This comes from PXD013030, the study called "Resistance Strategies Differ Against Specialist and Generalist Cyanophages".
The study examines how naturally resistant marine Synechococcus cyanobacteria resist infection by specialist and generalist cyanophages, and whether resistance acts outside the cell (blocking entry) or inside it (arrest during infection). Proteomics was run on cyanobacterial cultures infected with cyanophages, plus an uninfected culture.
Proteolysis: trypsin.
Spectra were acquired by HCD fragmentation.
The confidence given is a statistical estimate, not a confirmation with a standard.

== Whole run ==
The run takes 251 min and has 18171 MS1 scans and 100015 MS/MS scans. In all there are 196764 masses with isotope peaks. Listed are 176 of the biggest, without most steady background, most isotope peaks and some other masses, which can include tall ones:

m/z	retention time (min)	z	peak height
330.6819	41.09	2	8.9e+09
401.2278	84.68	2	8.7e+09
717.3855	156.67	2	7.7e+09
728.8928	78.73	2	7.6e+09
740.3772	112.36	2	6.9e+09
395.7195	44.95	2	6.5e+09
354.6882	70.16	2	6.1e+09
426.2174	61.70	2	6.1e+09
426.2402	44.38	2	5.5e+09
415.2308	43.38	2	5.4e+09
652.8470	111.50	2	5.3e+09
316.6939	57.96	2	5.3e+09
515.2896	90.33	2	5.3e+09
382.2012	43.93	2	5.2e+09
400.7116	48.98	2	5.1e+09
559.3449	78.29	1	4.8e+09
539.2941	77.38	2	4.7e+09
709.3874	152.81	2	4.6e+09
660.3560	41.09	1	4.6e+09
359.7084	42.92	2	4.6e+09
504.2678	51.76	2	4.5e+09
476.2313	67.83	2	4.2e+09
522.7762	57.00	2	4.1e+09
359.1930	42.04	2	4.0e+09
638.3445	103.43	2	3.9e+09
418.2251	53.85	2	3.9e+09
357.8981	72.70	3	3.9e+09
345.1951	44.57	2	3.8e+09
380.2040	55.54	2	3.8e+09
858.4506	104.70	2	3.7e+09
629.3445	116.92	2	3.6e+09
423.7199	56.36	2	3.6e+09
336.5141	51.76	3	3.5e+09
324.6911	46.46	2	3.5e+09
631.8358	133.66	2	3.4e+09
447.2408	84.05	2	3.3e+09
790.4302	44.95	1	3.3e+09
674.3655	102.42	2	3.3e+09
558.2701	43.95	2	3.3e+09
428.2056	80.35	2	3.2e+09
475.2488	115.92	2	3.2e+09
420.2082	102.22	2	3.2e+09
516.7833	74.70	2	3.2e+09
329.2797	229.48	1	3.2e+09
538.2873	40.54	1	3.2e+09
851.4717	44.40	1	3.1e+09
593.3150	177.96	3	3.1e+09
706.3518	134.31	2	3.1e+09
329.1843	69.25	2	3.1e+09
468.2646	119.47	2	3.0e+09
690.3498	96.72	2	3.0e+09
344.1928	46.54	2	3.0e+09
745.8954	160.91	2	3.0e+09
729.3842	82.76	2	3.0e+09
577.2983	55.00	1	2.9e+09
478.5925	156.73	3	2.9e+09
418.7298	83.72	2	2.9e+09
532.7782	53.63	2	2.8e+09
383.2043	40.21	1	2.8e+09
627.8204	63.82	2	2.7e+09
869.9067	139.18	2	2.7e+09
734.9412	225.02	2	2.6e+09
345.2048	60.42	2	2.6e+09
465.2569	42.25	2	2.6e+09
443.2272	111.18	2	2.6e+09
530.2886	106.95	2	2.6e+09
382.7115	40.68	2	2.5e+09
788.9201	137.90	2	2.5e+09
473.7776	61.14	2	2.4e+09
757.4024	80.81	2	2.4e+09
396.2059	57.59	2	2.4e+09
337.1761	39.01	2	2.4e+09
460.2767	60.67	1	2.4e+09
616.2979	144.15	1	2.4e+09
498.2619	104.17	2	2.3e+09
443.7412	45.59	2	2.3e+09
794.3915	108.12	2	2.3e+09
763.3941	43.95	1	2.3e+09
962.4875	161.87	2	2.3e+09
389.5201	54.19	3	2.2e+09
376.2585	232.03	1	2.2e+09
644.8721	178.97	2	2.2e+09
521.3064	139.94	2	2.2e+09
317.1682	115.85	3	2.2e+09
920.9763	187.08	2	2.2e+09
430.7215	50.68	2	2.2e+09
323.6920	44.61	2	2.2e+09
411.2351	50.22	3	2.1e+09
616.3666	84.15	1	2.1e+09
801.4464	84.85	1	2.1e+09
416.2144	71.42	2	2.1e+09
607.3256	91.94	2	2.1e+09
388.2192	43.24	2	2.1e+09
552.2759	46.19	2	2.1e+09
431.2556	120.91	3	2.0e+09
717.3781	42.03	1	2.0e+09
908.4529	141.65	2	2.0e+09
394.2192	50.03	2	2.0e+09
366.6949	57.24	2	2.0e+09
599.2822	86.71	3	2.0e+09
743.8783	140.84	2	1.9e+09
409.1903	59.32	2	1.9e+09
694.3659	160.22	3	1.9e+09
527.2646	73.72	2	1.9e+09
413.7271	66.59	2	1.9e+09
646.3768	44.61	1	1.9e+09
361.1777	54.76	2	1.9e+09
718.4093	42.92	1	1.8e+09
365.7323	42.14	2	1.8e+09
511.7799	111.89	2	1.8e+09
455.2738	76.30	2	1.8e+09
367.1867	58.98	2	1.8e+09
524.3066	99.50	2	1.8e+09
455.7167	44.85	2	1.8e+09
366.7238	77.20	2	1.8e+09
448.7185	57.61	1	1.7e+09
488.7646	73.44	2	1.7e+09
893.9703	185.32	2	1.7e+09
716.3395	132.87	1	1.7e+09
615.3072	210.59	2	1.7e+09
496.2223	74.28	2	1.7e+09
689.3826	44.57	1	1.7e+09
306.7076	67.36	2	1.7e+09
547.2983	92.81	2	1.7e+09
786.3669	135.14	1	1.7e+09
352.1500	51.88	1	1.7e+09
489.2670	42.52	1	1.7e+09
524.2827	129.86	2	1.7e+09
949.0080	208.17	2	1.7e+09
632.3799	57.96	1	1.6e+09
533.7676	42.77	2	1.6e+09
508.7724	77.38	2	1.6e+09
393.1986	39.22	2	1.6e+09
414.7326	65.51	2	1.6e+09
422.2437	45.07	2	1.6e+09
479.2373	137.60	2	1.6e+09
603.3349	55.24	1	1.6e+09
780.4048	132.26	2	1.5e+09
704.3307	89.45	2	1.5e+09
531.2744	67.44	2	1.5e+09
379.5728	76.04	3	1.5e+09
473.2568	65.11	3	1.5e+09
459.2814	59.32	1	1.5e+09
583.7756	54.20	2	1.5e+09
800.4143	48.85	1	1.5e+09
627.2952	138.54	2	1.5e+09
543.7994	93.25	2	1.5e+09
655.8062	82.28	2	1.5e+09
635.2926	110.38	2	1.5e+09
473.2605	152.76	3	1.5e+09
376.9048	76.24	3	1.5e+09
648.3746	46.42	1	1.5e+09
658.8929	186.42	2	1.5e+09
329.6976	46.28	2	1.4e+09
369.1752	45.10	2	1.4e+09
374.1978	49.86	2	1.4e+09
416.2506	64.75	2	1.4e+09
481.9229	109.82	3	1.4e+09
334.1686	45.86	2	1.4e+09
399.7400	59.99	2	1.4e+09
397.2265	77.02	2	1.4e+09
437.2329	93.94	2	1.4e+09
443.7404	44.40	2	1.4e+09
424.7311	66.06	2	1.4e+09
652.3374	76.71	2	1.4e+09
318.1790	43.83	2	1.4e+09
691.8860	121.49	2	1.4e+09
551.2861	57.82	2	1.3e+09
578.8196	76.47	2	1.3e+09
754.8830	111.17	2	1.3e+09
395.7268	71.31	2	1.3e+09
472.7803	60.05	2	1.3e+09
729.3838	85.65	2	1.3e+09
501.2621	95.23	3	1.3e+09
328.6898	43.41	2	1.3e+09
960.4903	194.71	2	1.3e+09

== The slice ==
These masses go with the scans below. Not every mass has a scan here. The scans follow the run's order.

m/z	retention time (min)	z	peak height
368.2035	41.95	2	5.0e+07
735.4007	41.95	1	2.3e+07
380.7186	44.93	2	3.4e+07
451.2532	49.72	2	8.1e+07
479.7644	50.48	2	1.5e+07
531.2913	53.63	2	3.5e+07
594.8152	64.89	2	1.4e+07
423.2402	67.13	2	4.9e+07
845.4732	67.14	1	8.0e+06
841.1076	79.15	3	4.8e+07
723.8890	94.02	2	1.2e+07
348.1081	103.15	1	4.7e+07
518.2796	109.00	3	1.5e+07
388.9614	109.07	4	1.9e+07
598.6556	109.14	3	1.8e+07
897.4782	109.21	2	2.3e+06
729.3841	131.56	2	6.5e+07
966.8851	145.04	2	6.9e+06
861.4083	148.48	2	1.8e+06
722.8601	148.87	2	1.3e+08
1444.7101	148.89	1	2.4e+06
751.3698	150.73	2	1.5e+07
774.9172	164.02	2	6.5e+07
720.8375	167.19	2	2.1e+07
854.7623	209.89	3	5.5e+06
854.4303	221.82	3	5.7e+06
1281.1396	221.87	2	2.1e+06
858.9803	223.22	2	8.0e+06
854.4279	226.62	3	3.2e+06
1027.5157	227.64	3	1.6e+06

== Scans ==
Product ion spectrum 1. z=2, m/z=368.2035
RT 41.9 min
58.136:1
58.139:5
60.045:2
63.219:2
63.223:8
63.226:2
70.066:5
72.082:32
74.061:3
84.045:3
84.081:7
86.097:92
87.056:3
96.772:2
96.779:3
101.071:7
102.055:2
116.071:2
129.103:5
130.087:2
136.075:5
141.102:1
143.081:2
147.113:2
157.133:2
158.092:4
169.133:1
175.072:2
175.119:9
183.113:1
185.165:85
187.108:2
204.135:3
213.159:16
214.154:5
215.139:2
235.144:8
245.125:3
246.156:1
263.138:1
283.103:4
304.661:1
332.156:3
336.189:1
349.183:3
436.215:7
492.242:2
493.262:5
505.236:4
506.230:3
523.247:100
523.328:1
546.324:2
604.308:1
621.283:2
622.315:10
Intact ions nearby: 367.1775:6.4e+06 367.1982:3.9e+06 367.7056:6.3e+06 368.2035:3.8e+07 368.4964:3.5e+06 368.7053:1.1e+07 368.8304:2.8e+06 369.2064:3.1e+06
Fragment matches: 175.12: y1+ +R, 349.18: y3+ +SS, 436.22: y4+ +S, 523.25: y5+ +S, 622.32: y6+ +V, 213.16: b2+ +LV, 158.09: y1-NH3+, 245.13: y2-NH3+, 332.16: y3-NH3+, 505.24: y5-H2O+, 604.31: y6-H2O+, 185.17: a2+, 175.07: int. SS, 187.11: int. VS, 60.05: S immonium, 72.08: V immonium, 86.10: L/I immonium
Top candidate: LVSSSSR (high, 99%)

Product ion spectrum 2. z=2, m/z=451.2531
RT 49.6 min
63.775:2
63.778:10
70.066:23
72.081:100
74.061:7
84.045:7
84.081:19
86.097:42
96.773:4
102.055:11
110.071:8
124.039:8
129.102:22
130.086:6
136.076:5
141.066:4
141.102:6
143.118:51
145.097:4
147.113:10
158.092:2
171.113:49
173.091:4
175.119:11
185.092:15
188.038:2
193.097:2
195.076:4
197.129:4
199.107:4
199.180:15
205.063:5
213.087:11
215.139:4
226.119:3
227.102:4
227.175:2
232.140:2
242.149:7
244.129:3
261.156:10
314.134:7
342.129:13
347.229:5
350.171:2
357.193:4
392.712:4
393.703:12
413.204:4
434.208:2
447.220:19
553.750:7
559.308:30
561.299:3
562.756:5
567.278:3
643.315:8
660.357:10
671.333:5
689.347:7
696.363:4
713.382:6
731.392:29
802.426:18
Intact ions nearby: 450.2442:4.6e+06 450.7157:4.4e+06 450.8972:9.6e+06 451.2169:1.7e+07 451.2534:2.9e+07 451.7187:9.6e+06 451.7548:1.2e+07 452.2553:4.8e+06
Fragment matches: 147.11: y1+ +K, 347.23: y3+ +TV, 559.31: y5+ +PD, 660.36: y6+ +T, 731.39: y7+ +A, 802.43: y8+ +A, 171.11: b2+ +VA, 242.15: b3+ +A, 129.10: y1-H2O+, 130.09: y1-NH3+, 713.38: y7-H2O+, 357.19: y7-H2O++, 392.71: y8-H2O++, 143.12: a2+, 145.10: int. AT-CO, 173.09: int. AT, 185.09: int. PD-CO, 199.11: int. TP, 213.09: int. PD, 226.12: int. AAT-H2O, 244.13: int. AAT, 314.13: int. TPD, 413.20: int. PDTV, 70.07: P immonium, 72.08: V immonium, 74.06: T immonium, 84.08: K-NH3 immonium
Top candidate: VAATPDTVK (high, 99%)

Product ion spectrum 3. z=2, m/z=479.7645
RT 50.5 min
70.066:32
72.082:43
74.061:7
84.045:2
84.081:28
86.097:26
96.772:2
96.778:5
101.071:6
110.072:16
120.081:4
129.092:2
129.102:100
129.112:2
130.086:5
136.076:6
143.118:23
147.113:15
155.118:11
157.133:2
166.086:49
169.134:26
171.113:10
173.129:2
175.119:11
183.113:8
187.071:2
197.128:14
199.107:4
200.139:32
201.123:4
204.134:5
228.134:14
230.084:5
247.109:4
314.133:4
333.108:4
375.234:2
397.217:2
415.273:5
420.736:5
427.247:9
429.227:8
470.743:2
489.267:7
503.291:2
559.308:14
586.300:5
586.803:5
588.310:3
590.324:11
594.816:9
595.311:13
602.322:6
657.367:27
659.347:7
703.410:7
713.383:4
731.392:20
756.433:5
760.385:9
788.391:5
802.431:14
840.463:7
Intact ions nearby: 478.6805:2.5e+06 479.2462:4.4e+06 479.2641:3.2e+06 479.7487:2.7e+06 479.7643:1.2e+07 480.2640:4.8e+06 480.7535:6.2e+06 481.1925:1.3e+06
Relative to scan 2, the neutral mass is about 57.02 Da heavier. Shared peaks include scan 2's y1+, y5+, y7+ and y8+. Shifted by that mass: scan 2's b2+ to 228.13.
Fragment matches: 147.11: y1+ +K, 559.31: y5+, 731.39: y7+ +AT, 802.43: y8+ +A, 228.13: b2+ +(+57.02)-VA, 130.09: y1-NH3+, 713.38: y7-H2O+, 129.10: a1+, 200.14: a2+, 314.13: int. TPD, 70.07: P immonium, 72.08: V immonium, 74.06: T immonium, 84.08: K-NH3 immonium
Top candidate: (+57.02)-VAATPDTVK (low, 60%)

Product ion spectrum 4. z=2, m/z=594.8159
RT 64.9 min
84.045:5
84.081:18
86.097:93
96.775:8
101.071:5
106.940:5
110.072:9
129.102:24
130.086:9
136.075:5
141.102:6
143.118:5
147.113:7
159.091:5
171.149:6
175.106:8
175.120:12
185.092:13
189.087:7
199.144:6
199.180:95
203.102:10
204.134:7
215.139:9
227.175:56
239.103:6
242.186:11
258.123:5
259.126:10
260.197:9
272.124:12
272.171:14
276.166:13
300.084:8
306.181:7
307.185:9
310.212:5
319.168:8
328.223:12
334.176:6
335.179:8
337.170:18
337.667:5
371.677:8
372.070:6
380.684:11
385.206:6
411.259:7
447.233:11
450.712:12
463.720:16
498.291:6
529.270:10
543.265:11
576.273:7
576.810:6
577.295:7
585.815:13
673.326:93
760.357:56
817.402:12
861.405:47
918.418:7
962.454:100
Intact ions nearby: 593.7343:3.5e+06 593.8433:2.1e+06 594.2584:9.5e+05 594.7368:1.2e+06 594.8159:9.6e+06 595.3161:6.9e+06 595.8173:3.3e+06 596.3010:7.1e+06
Fragment matches: 175.12: y1+ +R, 447.23: y4+ +QGS, 576.27: y5+ +E, 673.33: y6+ +P, 337.17: y6++, 760.36: y7+ +S, 380.68: y7++, 861.41: y8+ +T, 962.45: y9+ +T, 227.18: b2+ +LL, 328.22: b3+ +T, 371.68: y7-H2O++, 529.27: y10-H2O++, 310.21: b3-H2O+, 411.26: b4-H2O+, 498.29: b5-H2O+, 199.18: a2+, 585.82: precursor-H2O++, 175.11: int. TT-CO, 185.09: int. SP, 189.09: int. TS, 203.10: int. TT, 215.14: int. LT, 84.05: E-H2O immonium, 86.10: L/I immonium, 101.07: Q immonium
Top candidate: LLTTSPEQGSR (high, 99%)

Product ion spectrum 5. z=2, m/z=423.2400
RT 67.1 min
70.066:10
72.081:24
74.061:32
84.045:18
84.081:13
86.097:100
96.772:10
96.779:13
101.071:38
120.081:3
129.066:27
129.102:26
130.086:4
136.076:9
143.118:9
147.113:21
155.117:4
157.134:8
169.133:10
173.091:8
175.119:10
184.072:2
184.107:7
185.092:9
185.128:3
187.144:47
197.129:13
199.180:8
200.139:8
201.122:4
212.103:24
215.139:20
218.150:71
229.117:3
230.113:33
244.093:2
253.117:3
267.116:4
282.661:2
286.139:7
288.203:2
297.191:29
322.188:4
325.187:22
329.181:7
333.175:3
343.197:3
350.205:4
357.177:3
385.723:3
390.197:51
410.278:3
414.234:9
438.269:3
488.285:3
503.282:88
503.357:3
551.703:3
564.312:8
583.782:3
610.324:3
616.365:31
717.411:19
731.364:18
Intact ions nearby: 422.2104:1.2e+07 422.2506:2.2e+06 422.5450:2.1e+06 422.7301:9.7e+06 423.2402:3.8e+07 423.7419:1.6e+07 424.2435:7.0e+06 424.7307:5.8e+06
Fragment matches: 147.11: y1+ +K, 218.15: y2+ +A, 333.18: y3+ +D, 390.20: y4+ +G, 503.28: y5+ +I, 616.37: y6+ +L, 717.41: y7+ +T, 129.07: b2+ +GA, 230.11: b3+ +T, 343.20: b4+ +L, 129.10: y1-H2O+, 130.09: y1-NH3+, 200.14: y2-H2O+, 201.12: y2-NH3+, 350.21: y7-H2O++, 385.72: y8-H2O++, 212.10: b3-H2O+, 325.19: b4-H2O+, 438.27: b5-H2O+, 610.32: b7-H2O+, 101.07: a2+, 414.23: precursor-H2O++, 173.09: int. AT, 187.14: int. TL-CO, 197.13: int. TL-H2O, 215.14: int. TL, 244.09: int. GDA, 286.14: int. IGD, 357.18: int. IGDA, 74.06: T immonium, 84.08: K-NH3 immonium, 86.10: L/I immonium
Top candidate: GATLIGDAK (high, 99%)

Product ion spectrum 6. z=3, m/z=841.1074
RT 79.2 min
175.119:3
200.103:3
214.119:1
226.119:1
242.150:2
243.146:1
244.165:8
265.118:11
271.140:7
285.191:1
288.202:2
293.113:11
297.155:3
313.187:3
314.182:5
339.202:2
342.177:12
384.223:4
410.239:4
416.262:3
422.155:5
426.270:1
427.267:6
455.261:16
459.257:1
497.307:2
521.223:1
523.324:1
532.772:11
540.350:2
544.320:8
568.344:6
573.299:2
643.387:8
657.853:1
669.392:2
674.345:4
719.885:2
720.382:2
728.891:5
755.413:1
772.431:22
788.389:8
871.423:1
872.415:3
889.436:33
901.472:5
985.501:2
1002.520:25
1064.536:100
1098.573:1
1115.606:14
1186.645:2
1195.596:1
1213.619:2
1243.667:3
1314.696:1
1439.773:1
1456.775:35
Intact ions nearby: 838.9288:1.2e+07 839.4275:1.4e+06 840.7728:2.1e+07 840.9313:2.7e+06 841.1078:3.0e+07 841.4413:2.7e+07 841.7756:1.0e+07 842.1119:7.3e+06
Fragment matches: none
Top candidate: not identified

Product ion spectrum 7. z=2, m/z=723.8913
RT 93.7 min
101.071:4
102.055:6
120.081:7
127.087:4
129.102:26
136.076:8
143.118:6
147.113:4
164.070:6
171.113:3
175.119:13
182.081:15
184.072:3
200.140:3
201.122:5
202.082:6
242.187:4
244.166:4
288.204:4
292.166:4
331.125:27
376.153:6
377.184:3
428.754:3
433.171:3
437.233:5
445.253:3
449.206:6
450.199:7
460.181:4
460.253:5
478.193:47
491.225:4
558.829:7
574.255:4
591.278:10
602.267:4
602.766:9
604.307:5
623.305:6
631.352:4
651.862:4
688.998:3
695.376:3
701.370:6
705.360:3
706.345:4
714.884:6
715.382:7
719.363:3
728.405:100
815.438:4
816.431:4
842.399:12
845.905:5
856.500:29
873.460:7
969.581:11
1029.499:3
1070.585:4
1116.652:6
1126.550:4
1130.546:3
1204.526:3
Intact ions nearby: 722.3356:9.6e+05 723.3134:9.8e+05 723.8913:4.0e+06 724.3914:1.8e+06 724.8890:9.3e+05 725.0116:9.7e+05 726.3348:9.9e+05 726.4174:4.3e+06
Fragment matches: none
Top candidate: no reliable match

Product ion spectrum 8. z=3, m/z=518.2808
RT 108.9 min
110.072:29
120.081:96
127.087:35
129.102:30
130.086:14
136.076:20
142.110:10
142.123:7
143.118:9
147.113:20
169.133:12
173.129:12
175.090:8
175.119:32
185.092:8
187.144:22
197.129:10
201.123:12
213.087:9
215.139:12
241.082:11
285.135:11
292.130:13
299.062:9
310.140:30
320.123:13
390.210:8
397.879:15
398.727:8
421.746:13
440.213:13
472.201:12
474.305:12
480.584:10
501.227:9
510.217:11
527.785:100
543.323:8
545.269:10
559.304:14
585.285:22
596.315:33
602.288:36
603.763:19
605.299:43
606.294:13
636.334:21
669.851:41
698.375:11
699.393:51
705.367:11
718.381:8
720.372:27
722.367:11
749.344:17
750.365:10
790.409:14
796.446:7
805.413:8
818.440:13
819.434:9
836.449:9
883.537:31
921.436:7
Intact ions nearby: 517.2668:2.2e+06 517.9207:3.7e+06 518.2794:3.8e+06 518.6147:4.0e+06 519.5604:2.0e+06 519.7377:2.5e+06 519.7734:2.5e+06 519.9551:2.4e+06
Fragment matches: 175.12: y1+ +R, 474.31: y4+ +VLS, 421.75: y7++ +RPD, 527.79: y9++ +PD, 397.88: y10+++ +H, 669.85: y11++ +F, 720.37: y12++ +T, 480.58: y12+++, 215.14: b2+ +IT, 596.32: b5+ +FHP, 197.13: b2-H2O+, 187.14: a2+, 110.07: H immonium, 120.08: F immonium
Top candidate: ITFHPDRPDVLSR (high, 99%)

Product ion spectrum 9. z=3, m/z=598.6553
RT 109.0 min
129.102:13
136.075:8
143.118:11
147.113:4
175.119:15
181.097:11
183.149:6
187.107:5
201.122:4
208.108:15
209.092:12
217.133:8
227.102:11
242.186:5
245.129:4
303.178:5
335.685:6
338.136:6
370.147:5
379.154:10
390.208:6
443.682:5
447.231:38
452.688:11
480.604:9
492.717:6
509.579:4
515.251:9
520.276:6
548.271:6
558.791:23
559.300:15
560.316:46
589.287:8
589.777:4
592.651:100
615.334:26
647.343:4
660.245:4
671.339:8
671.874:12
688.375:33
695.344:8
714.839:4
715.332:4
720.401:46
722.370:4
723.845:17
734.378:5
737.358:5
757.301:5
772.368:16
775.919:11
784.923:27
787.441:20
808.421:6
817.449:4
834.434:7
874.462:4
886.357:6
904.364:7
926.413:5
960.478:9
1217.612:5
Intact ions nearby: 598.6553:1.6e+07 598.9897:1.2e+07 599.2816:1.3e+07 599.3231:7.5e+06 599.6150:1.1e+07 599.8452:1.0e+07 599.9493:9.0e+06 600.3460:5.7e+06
Fragment matches: 175.12: y1+ +R, 390.21: y4+ +GSA, 447.23: y5+ +G, 560.32: y6+ +L, 647.34: y7+ +S, 734.38: y8+ +S, 960.48: y10+ +PE, 558.79: y11++ +R, 615.33: y12++ +L, 671.87: y13++ +L, 720.40: y14++ +P, 480.60: y14+++, 784.92: y15++ +E, 775.92: y15-H2O++, 208.11: b2-H2O+, 209.09: b2-NH3+, 338.14: b3-NH3+, 548.27: b5-NH3+, 817.45: b7-NH3+, 1217.61: b11-NH3+, 592.65: precursor-H2O+++, 201.12: int. SL, 227.10: int. PE
Top candidate: QPEPLLRPESSLGGSAR (high, 99%)

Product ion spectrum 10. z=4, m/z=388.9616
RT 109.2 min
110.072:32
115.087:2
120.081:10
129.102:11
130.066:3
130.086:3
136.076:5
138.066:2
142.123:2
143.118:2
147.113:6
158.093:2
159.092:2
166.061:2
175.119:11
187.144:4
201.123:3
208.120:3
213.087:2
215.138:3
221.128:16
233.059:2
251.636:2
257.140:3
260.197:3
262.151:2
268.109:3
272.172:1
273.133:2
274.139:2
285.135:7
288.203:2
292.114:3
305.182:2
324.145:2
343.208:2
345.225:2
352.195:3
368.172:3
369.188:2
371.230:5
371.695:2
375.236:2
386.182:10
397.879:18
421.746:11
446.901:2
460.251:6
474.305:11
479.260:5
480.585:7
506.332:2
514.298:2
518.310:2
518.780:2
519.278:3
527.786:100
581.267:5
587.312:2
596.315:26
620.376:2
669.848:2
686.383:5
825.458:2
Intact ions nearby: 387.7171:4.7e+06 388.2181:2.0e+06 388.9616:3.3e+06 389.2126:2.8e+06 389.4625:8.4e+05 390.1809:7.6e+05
The same neutral mass as scan 8, at another charge and at about the same time. Recurring here: scan 8's b5+, y1+, y4+, y7++, y9++, y10+++, y11++ and y12+++.
Fragment matches: 175.12: y1+ +R, 262.15: y2+ +S, 375.24: y3+ +L, 474.31: y4+ +V, 686.38: y6+ +PD, 421.75: y7++ +R, 479.26: y8++ +D, 527.79: y9++ +P, 352.20: y9+++, 397.88: y10+++ +H, 669.85: y11++ +F, 446.90: y11+++, 480.59: y12+++ +T, 215.14: b2+ +IT, 596.32: b5+ +FHP, 158.09: y1-NH3+, 825.46: y7-NH3+, 518.78: y9-H2O++, 519.28: y9-NH3++, 587.31: y10-H2O++, 187.14: a2+, 201.12: int. LS, 213.09: int. PD, 257.14: int. FH-CO, 285.14: int. FH, 368.17: int. TFH-H2O, 369.19: int. PDR, 386.18: int. TFH, 581.27: int. PDRPD, 110.07: H immonium, 120.08: F immonium
Top candidate: ITFHPDRPDVLSR (high, 99%)

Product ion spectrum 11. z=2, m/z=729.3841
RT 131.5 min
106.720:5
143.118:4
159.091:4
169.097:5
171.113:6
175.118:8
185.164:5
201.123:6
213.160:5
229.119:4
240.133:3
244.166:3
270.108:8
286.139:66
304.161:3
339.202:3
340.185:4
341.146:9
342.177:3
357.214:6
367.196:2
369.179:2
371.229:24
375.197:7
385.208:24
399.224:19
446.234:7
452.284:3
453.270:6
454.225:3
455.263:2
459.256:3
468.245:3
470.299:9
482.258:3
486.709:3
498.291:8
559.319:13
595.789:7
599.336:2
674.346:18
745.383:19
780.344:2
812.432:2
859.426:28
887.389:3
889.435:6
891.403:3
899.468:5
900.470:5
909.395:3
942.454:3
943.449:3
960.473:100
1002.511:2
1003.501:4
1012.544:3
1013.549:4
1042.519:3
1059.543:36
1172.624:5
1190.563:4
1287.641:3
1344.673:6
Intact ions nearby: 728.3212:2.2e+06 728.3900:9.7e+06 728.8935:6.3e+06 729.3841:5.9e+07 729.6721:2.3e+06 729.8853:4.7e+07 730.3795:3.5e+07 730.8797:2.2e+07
Fragment matches: 175.12: y1+ +R, 304.16: y2+ +E, 375.20: y3+ +A, 446.23: y4+ +A, 559.32: y5+ +L, 674.35: y6+ +D, 745.38: y7+ +A, 859.43: y8+ +N, 960.47: y9+ +T, 1059.54: y10+ +V, 1172.62: y11+ +L, 1287.64: y12+ +D, 1344.67: y13+ +G, 171.11: b2+ +IG, 286.14: b3+ +D, 399.22: b4+ +L, 498.29: b5+ +V, 599.34: b6+ +T, 942.45: y9-H2O+, 943.45: y9-NH3+, 1042.52: y10-NH3+, 143.12: a2+, 371.23: a4+, 470.30: a5+, 185.16: int. LV-CO, 201.12: int. VT, 213.16: int. LV, 229.12: int. DL, 385.21: int. GDLV
Top candidate: IGDLVTNADLAAER (high, 99%)

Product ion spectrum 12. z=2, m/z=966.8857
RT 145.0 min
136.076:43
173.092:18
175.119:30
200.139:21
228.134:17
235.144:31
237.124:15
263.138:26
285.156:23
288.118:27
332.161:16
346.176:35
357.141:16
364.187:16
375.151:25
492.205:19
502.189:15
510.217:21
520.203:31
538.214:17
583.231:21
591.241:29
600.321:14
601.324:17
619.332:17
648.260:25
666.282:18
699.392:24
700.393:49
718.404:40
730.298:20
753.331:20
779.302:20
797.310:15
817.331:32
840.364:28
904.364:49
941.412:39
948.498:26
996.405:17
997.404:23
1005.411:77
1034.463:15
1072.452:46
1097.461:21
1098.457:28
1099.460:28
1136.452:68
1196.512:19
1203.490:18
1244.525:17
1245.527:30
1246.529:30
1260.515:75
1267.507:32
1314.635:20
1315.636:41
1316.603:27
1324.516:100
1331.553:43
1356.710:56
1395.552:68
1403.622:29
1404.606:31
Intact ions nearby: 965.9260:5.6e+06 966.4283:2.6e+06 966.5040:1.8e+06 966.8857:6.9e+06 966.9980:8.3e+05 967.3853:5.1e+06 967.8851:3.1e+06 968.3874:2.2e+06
Fragment matches: 175.12: y1+ +R, 583.23: y4+ +NM(+15.99)M(+15.99), 730.30: y5+ +F, 817.33: y6+ +S, 904.36: y7+ +S, 1005.41: y8+ +T, 1136.45: y9+ +M, 1324.52: y11+ +GM, 1395.55: y12+ +A, 173.09: b2+ +TA, 288.12: b3+ +D, 375.15: b4+ +S, 538.21: b5+ +Y, 797.31: b8+ +AGM, 753.33: y6-CH4SO+, 840.36: y7-CH4SO+, 941.41: y8-CH4SO+, 1072.45: y9-CH4SO+, 1203.49: y10-CH4SO+, 1260.52: y11-CH4SO+, 1331.55: y12-CH4SO+, 357.14: b4-H2O+, 520.20: b5-H2O+, 591.24: b6-H2O+, 648.26: b7-H2O+, 779.30: b8-H2O+, 510.22: a5+, 136.08: Y immonium
Top candidate: TADSYAGMMTSSFNM(+15.99)M(+15.99)R (high, 99%)

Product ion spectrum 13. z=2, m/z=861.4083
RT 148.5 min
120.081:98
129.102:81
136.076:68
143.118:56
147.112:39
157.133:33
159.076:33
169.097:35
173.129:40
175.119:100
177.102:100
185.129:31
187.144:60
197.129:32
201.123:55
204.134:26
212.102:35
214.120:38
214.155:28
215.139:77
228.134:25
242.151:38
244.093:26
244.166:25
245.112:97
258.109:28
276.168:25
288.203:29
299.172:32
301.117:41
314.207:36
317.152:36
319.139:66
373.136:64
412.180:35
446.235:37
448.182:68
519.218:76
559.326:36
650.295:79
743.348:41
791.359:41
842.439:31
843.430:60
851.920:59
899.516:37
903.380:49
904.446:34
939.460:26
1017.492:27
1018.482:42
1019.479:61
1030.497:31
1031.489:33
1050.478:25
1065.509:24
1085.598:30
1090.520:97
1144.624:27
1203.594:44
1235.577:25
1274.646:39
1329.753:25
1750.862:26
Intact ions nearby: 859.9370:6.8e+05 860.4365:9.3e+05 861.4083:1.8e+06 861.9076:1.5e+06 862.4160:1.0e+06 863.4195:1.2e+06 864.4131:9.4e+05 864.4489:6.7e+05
Fragment matches: 175.12: y1+ +R, 276.17: y2+ +T, 791.36: y7+, 904.45: y8+ +I, 1019.48: y9+ +D, 1090.52: y10+ +A, 1203.59: y11+ +L, 1274.65: y12+ +A, 319.14: b2+ +(+57.02)-FN, 448.18: b3+ +E, 519.22: b4+ +A, 177.10: a1+, 120.08: F immonium
Top candidate: (+57.02)-FNEALADITNDANTR (medium, 75%)

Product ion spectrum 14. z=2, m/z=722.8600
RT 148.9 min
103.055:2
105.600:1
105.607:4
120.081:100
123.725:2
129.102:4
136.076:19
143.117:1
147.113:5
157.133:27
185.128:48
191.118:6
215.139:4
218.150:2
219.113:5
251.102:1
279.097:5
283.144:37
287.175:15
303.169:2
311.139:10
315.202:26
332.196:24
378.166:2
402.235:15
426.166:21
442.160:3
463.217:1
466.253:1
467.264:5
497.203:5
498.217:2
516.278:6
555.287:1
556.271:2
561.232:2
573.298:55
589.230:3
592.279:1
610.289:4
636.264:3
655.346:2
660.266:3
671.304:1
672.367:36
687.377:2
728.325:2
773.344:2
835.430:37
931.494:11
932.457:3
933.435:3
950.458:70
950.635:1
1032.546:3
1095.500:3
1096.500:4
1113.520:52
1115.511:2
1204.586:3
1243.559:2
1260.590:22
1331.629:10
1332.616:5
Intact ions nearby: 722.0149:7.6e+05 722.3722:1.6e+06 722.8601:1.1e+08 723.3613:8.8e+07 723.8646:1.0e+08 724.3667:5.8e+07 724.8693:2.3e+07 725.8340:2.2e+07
Fragment matches: 147.11: y1+ +K, 218.15: y2+ +A, 315.20: y3+ +P, 402.24: y4+ +S, 516.28: y5+ +N, 573.30: y6+ +G, 672.37: y7+ +V, 835.43: y8+ +Y, 950.46: y9+ +D, 1113.52: y10+ +Y, 1260.59: y11+ +F, 1331.63: y12+ +A, 185.13: b2+ +LA, 332.20: b3+ +F, 610.29: b5+ +YD, 773.34: b6+ +Y, 129.10: y1-H2O+, 555.29: y6-H2O+, 556.27: y6-NH3+, 655.35: y7-NH3+, 933.44: y9-NH3+, 1096.50: y10-NH3+, 1243.56: y11-NH3+, 592.28: b5-H2O+, 157.13: a2+, 191.12: int. AF-CO, 219.11: int. AF, 251.10: int. YD-CO, 279.10: int. YD, 283.14: int. FY-CO, 311.14: int. FY, 378.17: int. DYV, 426.17: int. FYD, 442.16: int. YDY, 497.20: int. AFYD, 589.23: int. FYDY, 120.08: F immonium, 136.08: Y immonium
Top candidate: LAFYDYVGNSPAK (high, 99%)

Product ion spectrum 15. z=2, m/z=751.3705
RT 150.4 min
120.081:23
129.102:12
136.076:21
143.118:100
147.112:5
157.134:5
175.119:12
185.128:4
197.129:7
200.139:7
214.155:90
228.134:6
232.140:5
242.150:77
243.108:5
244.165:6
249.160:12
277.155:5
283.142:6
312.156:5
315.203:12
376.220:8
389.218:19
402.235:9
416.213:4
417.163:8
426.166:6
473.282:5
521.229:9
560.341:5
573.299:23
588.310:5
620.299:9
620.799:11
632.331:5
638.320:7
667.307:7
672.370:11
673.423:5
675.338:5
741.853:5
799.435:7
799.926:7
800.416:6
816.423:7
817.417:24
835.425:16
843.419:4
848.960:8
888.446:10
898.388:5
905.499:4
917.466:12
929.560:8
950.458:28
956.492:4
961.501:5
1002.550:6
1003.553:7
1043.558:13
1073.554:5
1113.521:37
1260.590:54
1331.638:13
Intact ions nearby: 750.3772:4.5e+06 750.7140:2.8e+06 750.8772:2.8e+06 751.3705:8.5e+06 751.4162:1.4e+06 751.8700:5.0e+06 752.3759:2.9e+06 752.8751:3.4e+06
Against scan 14, this peptide measures about 57.02 Da heavier. The peaks in common include scan 14's y4+, y6+, y7+, y8+, y9+, y10+, y11+ and y12+. Shifted by that mass: that scan's b2+ to 242.15, b3+ to 389.22, b5+ to 667.31.
Fragment matches: 147.11: y1+ +K, 315.20: y3+ +PA, 402.24: y4+ +S, 573.30: y6+ +GN, 672.37: y7+ +V, 835.43: y8+ +Y, 950.46: y9+ +D, 1113.52: y10+ +Y, 1260.59: y11+ +F, 1331.64: y12+ +A, 242.15: b2+ +(+57.02)-LA, 389.22: b3+ +F, 667.31: b5+ +YD, 129.10: y1-H2O+, 200.14: y2-H2O+, 817.42: y8-H2O+, 143.12: a1+, 214.16: a2+, 426.17: int. FYD, 120.08: F immonium, 136.08: Y immonium
Top candidate: (+57.02)-LAFYDYVGNSPAK (fairly high, 85%)

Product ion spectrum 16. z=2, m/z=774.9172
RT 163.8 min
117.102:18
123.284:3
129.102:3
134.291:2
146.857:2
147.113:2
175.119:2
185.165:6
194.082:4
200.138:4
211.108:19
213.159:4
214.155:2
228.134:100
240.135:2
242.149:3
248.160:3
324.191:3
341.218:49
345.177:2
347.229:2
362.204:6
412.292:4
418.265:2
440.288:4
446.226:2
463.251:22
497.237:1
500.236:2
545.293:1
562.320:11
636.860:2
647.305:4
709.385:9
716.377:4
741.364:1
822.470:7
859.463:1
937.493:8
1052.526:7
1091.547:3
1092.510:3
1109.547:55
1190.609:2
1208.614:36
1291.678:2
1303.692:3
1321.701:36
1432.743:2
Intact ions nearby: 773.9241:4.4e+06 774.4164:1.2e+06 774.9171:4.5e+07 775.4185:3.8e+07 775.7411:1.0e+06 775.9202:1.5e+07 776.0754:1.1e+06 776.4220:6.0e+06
Fragment matches: 147.11: y1+ +K, 248.16: y2+ +T, 362.20: y3+ +N, 463.25: y4+ +T, 562.32: y5+ +V, 709.39: y6+ +F, 822.47: y7+ +L, 937.49: y8+ +D, 1052.53: y9+ +D, 1109.55: y10+ +G, 1208.61: y11+ +V, 1321.70: y12+ +L, 228.13: b2+ +VQ, 341.22: b3+ +L, 440.29: b4+ +V, 129.10: y1-H2O+, 345.18: y3-NH3+, 446.23: y4-NH3+, 545.29: y5-NH3+, 1190.61: y11-H2O+, 1303.69: y12-H2O+, 1432.74: y13-NH3+, 716.38: y13-H2O++, 211.11: b2-NH3+, 324.19: b3-NH3+, 200.14: a2+, 412.29: a4+, 185.17: int. LV-CO, 213.16: int. LV, 214.16: int. QL-CO, 242.15: int. QL
Top candidate: VQLVGDDLFVTNTK (high, 99%)

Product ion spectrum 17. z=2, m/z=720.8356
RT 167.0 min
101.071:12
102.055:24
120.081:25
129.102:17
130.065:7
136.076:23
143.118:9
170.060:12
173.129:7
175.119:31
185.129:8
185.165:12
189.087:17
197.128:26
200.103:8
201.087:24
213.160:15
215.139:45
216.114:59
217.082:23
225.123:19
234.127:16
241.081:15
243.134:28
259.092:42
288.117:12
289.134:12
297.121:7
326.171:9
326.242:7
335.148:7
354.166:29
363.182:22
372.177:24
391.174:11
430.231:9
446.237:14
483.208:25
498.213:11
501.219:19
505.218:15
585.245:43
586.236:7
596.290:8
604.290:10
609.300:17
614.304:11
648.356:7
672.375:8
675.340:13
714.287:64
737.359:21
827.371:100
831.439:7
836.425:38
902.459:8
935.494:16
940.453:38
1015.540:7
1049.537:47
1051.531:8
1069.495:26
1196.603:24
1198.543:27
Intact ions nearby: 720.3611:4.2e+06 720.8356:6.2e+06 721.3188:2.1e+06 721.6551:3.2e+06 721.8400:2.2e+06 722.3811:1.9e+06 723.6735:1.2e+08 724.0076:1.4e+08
Fragment matches: 175.12: y1+ +R, 335.15: y2+ +C(+57.02), 498.21: y3+ +Y, 585.25: y4+ +S, 714.29: y5+ +E, 827.37: y6+ +L, 940.45: y7+ +I, 1069.50: y8+ +E, 1198.54: y9+ +E, 243.13: b2+ +EL, 372.18: b3+ +E, 501.22: b4+ +E, 614.30: b5+ +I, 225.12: b2-H2O+, 354.17: b3-H2O+, 483.21: b4-H2O+, 596.29: b5-H2O+, 102.06: a1+, 215.14: a2+, 189.09: int. ES-CO, 217.08: int. ES, 241.08: int. EE-H2O, 259.09: int. EE, 136.08: Y immonium
Top candidate: ELEEILESYC(+57.02)R (high, 99%)

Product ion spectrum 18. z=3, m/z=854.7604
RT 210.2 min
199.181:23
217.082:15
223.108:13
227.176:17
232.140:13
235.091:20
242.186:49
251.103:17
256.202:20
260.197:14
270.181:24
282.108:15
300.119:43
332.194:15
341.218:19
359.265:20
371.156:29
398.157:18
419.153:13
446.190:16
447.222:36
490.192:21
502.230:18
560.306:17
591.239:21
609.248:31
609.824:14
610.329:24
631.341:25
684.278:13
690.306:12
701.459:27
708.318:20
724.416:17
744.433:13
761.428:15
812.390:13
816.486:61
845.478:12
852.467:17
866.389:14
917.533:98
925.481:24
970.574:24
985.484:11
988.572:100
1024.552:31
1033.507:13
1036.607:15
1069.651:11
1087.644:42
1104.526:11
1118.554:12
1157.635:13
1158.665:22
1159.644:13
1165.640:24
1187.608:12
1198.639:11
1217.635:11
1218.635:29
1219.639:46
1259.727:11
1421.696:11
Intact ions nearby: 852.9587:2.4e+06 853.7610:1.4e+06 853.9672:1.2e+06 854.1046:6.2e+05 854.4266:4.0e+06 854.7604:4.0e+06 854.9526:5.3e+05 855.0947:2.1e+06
Fragment matches: 260.20: y2+ +LK, 359.27: y3+ +V, 701.46: y7+, 816.49: y8+ +N(+0.98), 917.53: y9+ +T, 988.57: y10+ +A, 1087.64: y11+ +V, 1158.67: y12+ +A, 1259.73: y13+ +T, 724.42: y15++ +ST, 217.08: b2+ +DT, 446.19: b5+ +TAG, 609.25: b6+ +Y, 708.32: b7+ +V, 242.19: y2-H2O+, 970.57: y10-H2O+, 300.12: b3-H2O+, 371.16: b4-H2O+, 591.24: b6-H2O+, 690.31: b7-H2O+
Top candidate: DTTAGYVDFGSSTTAVATN(+0.98)GATIVLK isolated at M+1 (fairly high, 90%)

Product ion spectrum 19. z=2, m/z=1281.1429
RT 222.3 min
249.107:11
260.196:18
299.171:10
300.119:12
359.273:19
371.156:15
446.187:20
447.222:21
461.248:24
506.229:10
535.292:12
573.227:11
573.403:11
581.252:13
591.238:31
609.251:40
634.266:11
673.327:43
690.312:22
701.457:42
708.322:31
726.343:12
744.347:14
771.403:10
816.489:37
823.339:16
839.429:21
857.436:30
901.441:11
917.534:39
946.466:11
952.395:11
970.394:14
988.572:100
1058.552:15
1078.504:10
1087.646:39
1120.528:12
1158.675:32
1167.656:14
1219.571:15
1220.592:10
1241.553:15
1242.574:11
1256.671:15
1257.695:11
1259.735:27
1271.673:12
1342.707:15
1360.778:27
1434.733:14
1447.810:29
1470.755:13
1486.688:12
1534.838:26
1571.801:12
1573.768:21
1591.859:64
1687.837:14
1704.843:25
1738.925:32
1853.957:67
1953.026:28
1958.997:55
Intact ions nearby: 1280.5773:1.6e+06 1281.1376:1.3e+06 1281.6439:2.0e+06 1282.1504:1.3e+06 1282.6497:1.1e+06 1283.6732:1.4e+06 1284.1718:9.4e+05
Fragment matches: 260.20: y2+ +LK, 573.40: y5+ +TIV, 701.46: y7+ +GA, 816.49: y8+ +N(+0.98), 917.53: y9+ +T, 988.57: y10+ +A, 1087.65: y11+ +V, 1158.68: y12+ +A, 1259.74: y13+ +T, 1360.78: y14+ +T, 1447.81: y15+ +S, 1534.84: y16+ +S, 1591.86: y17+ +G, 1738.93: y18+ +F, 1853.96: y19+ +D, 1953.03: y20+ +V, 1058.55: y21++ +Y, 446.19: b5+, 609.25: b6+ +Y, 708.32: b7+ +V, 823.34: b8+ +D, 300.12: b3-H2O+, 371.16: b4-H2O+, 591.24: b6-H2O+, 690.31: b7-H2O+, 952.40: b9-H2O+
Top candidate: DTTAGYVDFGSSTTAVATN(+0.98)GATIVLK (fairly high, 90%)

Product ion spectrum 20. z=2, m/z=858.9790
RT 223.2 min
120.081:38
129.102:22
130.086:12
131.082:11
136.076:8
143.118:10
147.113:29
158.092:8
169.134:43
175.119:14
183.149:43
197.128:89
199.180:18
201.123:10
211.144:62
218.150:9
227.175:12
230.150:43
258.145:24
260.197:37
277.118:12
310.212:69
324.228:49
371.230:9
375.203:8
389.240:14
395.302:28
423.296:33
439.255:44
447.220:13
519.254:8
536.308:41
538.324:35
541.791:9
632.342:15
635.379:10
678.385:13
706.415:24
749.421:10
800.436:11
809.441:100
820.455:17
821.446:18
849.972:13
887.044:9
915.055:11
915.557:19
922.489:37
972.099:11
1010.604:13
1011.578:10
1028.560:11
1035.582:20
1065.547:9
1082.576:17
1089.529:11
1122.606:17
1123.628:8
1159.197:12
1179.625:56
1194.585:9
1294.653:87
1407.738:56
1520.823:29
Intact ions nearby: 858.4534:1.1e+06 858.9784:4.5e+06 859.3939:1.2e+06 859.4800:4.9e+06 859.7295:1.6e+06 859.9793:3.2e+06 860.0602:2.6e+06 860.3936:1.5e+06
Fragment matches: 147.11: y1+ +K, 260.20: y2+ +L, 389.24: y3+ +E, 536.31: y4+ +F, 635.38: y5+ +V, 706.42: y6+ +A, 821.45: y7+ +D, 922.49: y8+ +T, 1035.58: y9+ +L, 1122.61: y10+ +S, 1179.63: y11+ +G, 1294.65: y12+ +N(+0.98), 1407.74: y13+ +L, 1520.82: y14+ +L, 809.44: y15++ +P, 197.13: b2+ +VP, 310.21: b3+ +L, 423.30: b4+ +L, 538.32: b5+ +N(+0.98), 1082.58: b11+, 129.10: y1-H2O+, 130.09: y1-NH3+, 371.23: y3-H2O+, 800.44: y15-H2O++, 1065.55: b11-NH3+, 169.13: a2+, 395.30: a4+, 849.97: precursor-H2O++, 183.15: int. PL-CO, 199.18: int. LL-CO, 201.12: int. SL, 211.14: int. PL, 227.18: int. LL, 258.15: int. GSL, 277.12: int. FE, 324.23: int. PLL, 439.26: int. PLLN(+0.98), 120.08: F immonium
Top candidate: VPLLN(+0.98)GSLTDAVFELK (high, 99%)

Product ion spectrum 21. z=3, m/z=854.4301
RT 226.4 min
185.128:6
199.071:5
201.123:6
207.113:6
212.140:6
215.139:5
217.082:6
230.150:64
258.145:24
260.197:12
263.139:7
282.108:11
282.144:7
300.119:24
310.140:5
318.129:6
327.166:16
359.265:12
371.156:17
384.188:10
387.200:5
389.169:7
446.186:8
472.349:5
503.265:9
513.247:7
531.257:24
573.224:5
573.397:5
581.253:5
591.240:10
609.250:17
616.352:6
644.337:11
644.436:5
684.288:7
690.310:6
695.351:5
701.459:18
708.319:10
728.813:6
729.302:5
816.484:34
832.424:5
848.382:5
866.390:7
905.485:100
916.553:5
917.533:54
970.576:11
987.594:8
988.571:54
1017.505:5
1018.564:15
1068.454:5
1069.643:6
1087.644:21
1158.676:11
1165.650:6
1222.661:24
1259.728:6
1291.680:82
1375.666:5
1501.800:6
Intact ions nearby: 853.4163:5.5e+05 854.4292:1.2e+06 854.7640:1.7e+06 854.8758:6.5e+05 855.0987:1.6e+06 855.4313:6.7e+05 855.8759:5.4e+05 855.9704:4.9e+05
The same neutral mass as scan 19, at another charge, but 4 min later. The peaks in common include that scan's y5+, y7+, y8+, y9+, y10+, y11+, y12+ and y13+.
Fragment matches: 260.20: y2+ +LK, 359.27: y3+ +V, 472.35: y4+ +I, 573.40: y5+ +T, 644.44: y6+ +A, 701.46: y7+ +G, 816.48: y8+ +N(+0.98), 917.53: y9+ +T, 988.57: y10+ +A, 1087.64: y11+ +V, 1158.68: y12+ +A, 1259.73: y13+ +T, 217.08: b2+ +DT, 318.13: b3+ +T, 389.17: b4+ +A, 446.19: b5+ +G, 609.25: b6+ +Y, 708.32: b7+ +V, 199.07: b2-H2O+, 300.12: b3-H2O+, 371.16: b4-H2O+, 591.24: b6-H2O+, 690.31: b7-H2O+, 581.25: a6+
Top candidate: DTTAGYVDFGSSTTAVATN(+0.98)GATIVLK (high, 99%)

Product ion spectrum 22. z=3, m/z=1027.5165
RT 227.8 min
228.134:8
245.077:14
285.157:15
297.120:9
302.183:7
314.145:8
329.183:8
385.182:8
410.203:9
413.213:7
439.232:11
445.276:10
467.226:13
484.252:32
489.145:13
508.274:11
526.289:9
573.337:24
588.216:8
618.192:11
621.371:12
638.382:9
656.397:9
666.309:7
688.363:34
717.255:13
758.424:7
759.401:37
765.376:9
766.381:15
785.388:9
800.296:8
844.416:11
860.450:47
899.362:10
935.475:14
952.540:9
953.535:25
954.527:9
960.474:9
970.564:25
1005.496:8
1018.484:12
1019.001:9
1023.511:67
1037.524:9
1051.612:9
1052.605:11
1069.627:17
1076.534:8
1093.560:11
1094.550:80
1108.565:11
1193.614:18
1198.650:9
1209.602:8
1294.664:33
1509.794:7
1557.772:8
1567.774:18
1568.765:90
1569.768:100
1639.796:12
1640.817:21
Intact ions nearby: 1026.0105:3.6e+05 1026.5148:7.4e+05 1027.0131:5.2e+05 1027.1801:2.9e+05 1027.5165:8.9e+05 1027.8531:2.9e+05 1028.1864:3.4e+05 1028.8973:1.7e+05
Fragment matches: 445.28: y4+, 573.34: y6+ +GA, 688.36: y7+ +N(+0.98), 759.40: y8+ +A, 860.45: y9+ +T, 1023.51: y10+ +Y, 1094.55: y11+ +A, 1193.61: y12+ +V, 1294.66: y13+ +T, 228.13: b2+ +QV, 329.18: b3+ +T, 656.40: b6+ +LTL, 970.56: b9+ +TNV, 1069.63: b10+ +V, 1557.77: b14+, 1005.50: y10-H2O+, 1076.53: y11-H2O+, 526.29: b5-NH3+, 638.38: b6-H2O+, 952.54: b9-H2O+, 953.54: b9-NH3+, 1051.61: b10-H2O+, 1052.61: b10-NH3+, 245.08: int. ED, 314.15: int. GANA, 489.15: int. EDED
Top candidate: QVTLTLTNVVEDEDEVTVAYTAN(+0.98)GANALK isolated at M+1 (fairly high, 90%)

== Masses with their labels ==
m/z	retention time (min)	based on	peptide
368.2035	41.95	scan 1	LVSSSSR
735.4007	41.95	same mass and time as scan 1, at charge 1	LVSSSSR
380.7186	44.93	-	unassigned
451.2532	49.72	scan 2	VAATPDTVK
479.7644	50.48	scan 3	(+57.02)-VAATPDTVK (uncertain)
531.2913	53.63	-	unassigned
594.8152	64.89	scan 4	LLTTSPEQGSR
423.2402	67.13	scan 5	GATLIGDAK
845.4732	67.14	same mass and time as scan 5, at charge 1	GATLIGDAK
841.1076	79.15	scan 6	unassigned
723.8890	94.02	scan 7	unassigned
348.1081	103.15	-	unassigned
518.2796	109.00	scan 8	ITFHPDRPDVLSR
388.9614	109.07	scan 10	ITFHPDRPDVLSR
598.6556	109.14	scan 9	QPEPLLRPESSLGGSAR
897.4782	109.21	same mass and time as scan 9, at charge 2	QPEPLLRPESSLGGSAR
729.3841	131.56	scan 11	IGDLVTNADLAAER
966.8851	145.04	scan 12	TADSYAGMMTSSFNM(+15.99)M(+15.99)R
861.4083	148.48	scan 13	(+57.02)-FNEALADITNDANTR (uncertain)
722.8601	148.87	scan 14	LAFYDYVGNSPAK
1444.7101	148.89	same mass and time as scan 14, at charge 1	LAFYDYVGNSPAK
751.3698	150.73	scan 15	(+57.02)-LAFYDYVGNSPAK
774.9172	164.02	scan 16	VQLVGDDLFVTNTK
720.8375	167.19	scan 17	ELEEILESYC(+57.02)R
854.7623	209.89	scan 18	DTTAGYVDFGSSTTAVATN(+0.98)GATIVLK isolated at M+1
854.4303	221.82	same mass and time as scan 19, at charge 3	DTTAGYVDFGSSTTAVATN(+0.98)GATIVLK
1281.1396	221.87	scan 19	DTTAGYVDFGSSTTAVATN(+0.98)GATIVLK
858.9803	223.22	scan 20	VPLLN(+0.98)GSLTDAVFELK
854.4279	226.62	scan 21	DTTAGYVDFGSSTTAVATN(+0.98)GATIVLK
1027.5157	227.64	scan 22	QVTLTLTNVVEDEDEVTVAYTAN(+0.98)GANALK isolated at M+1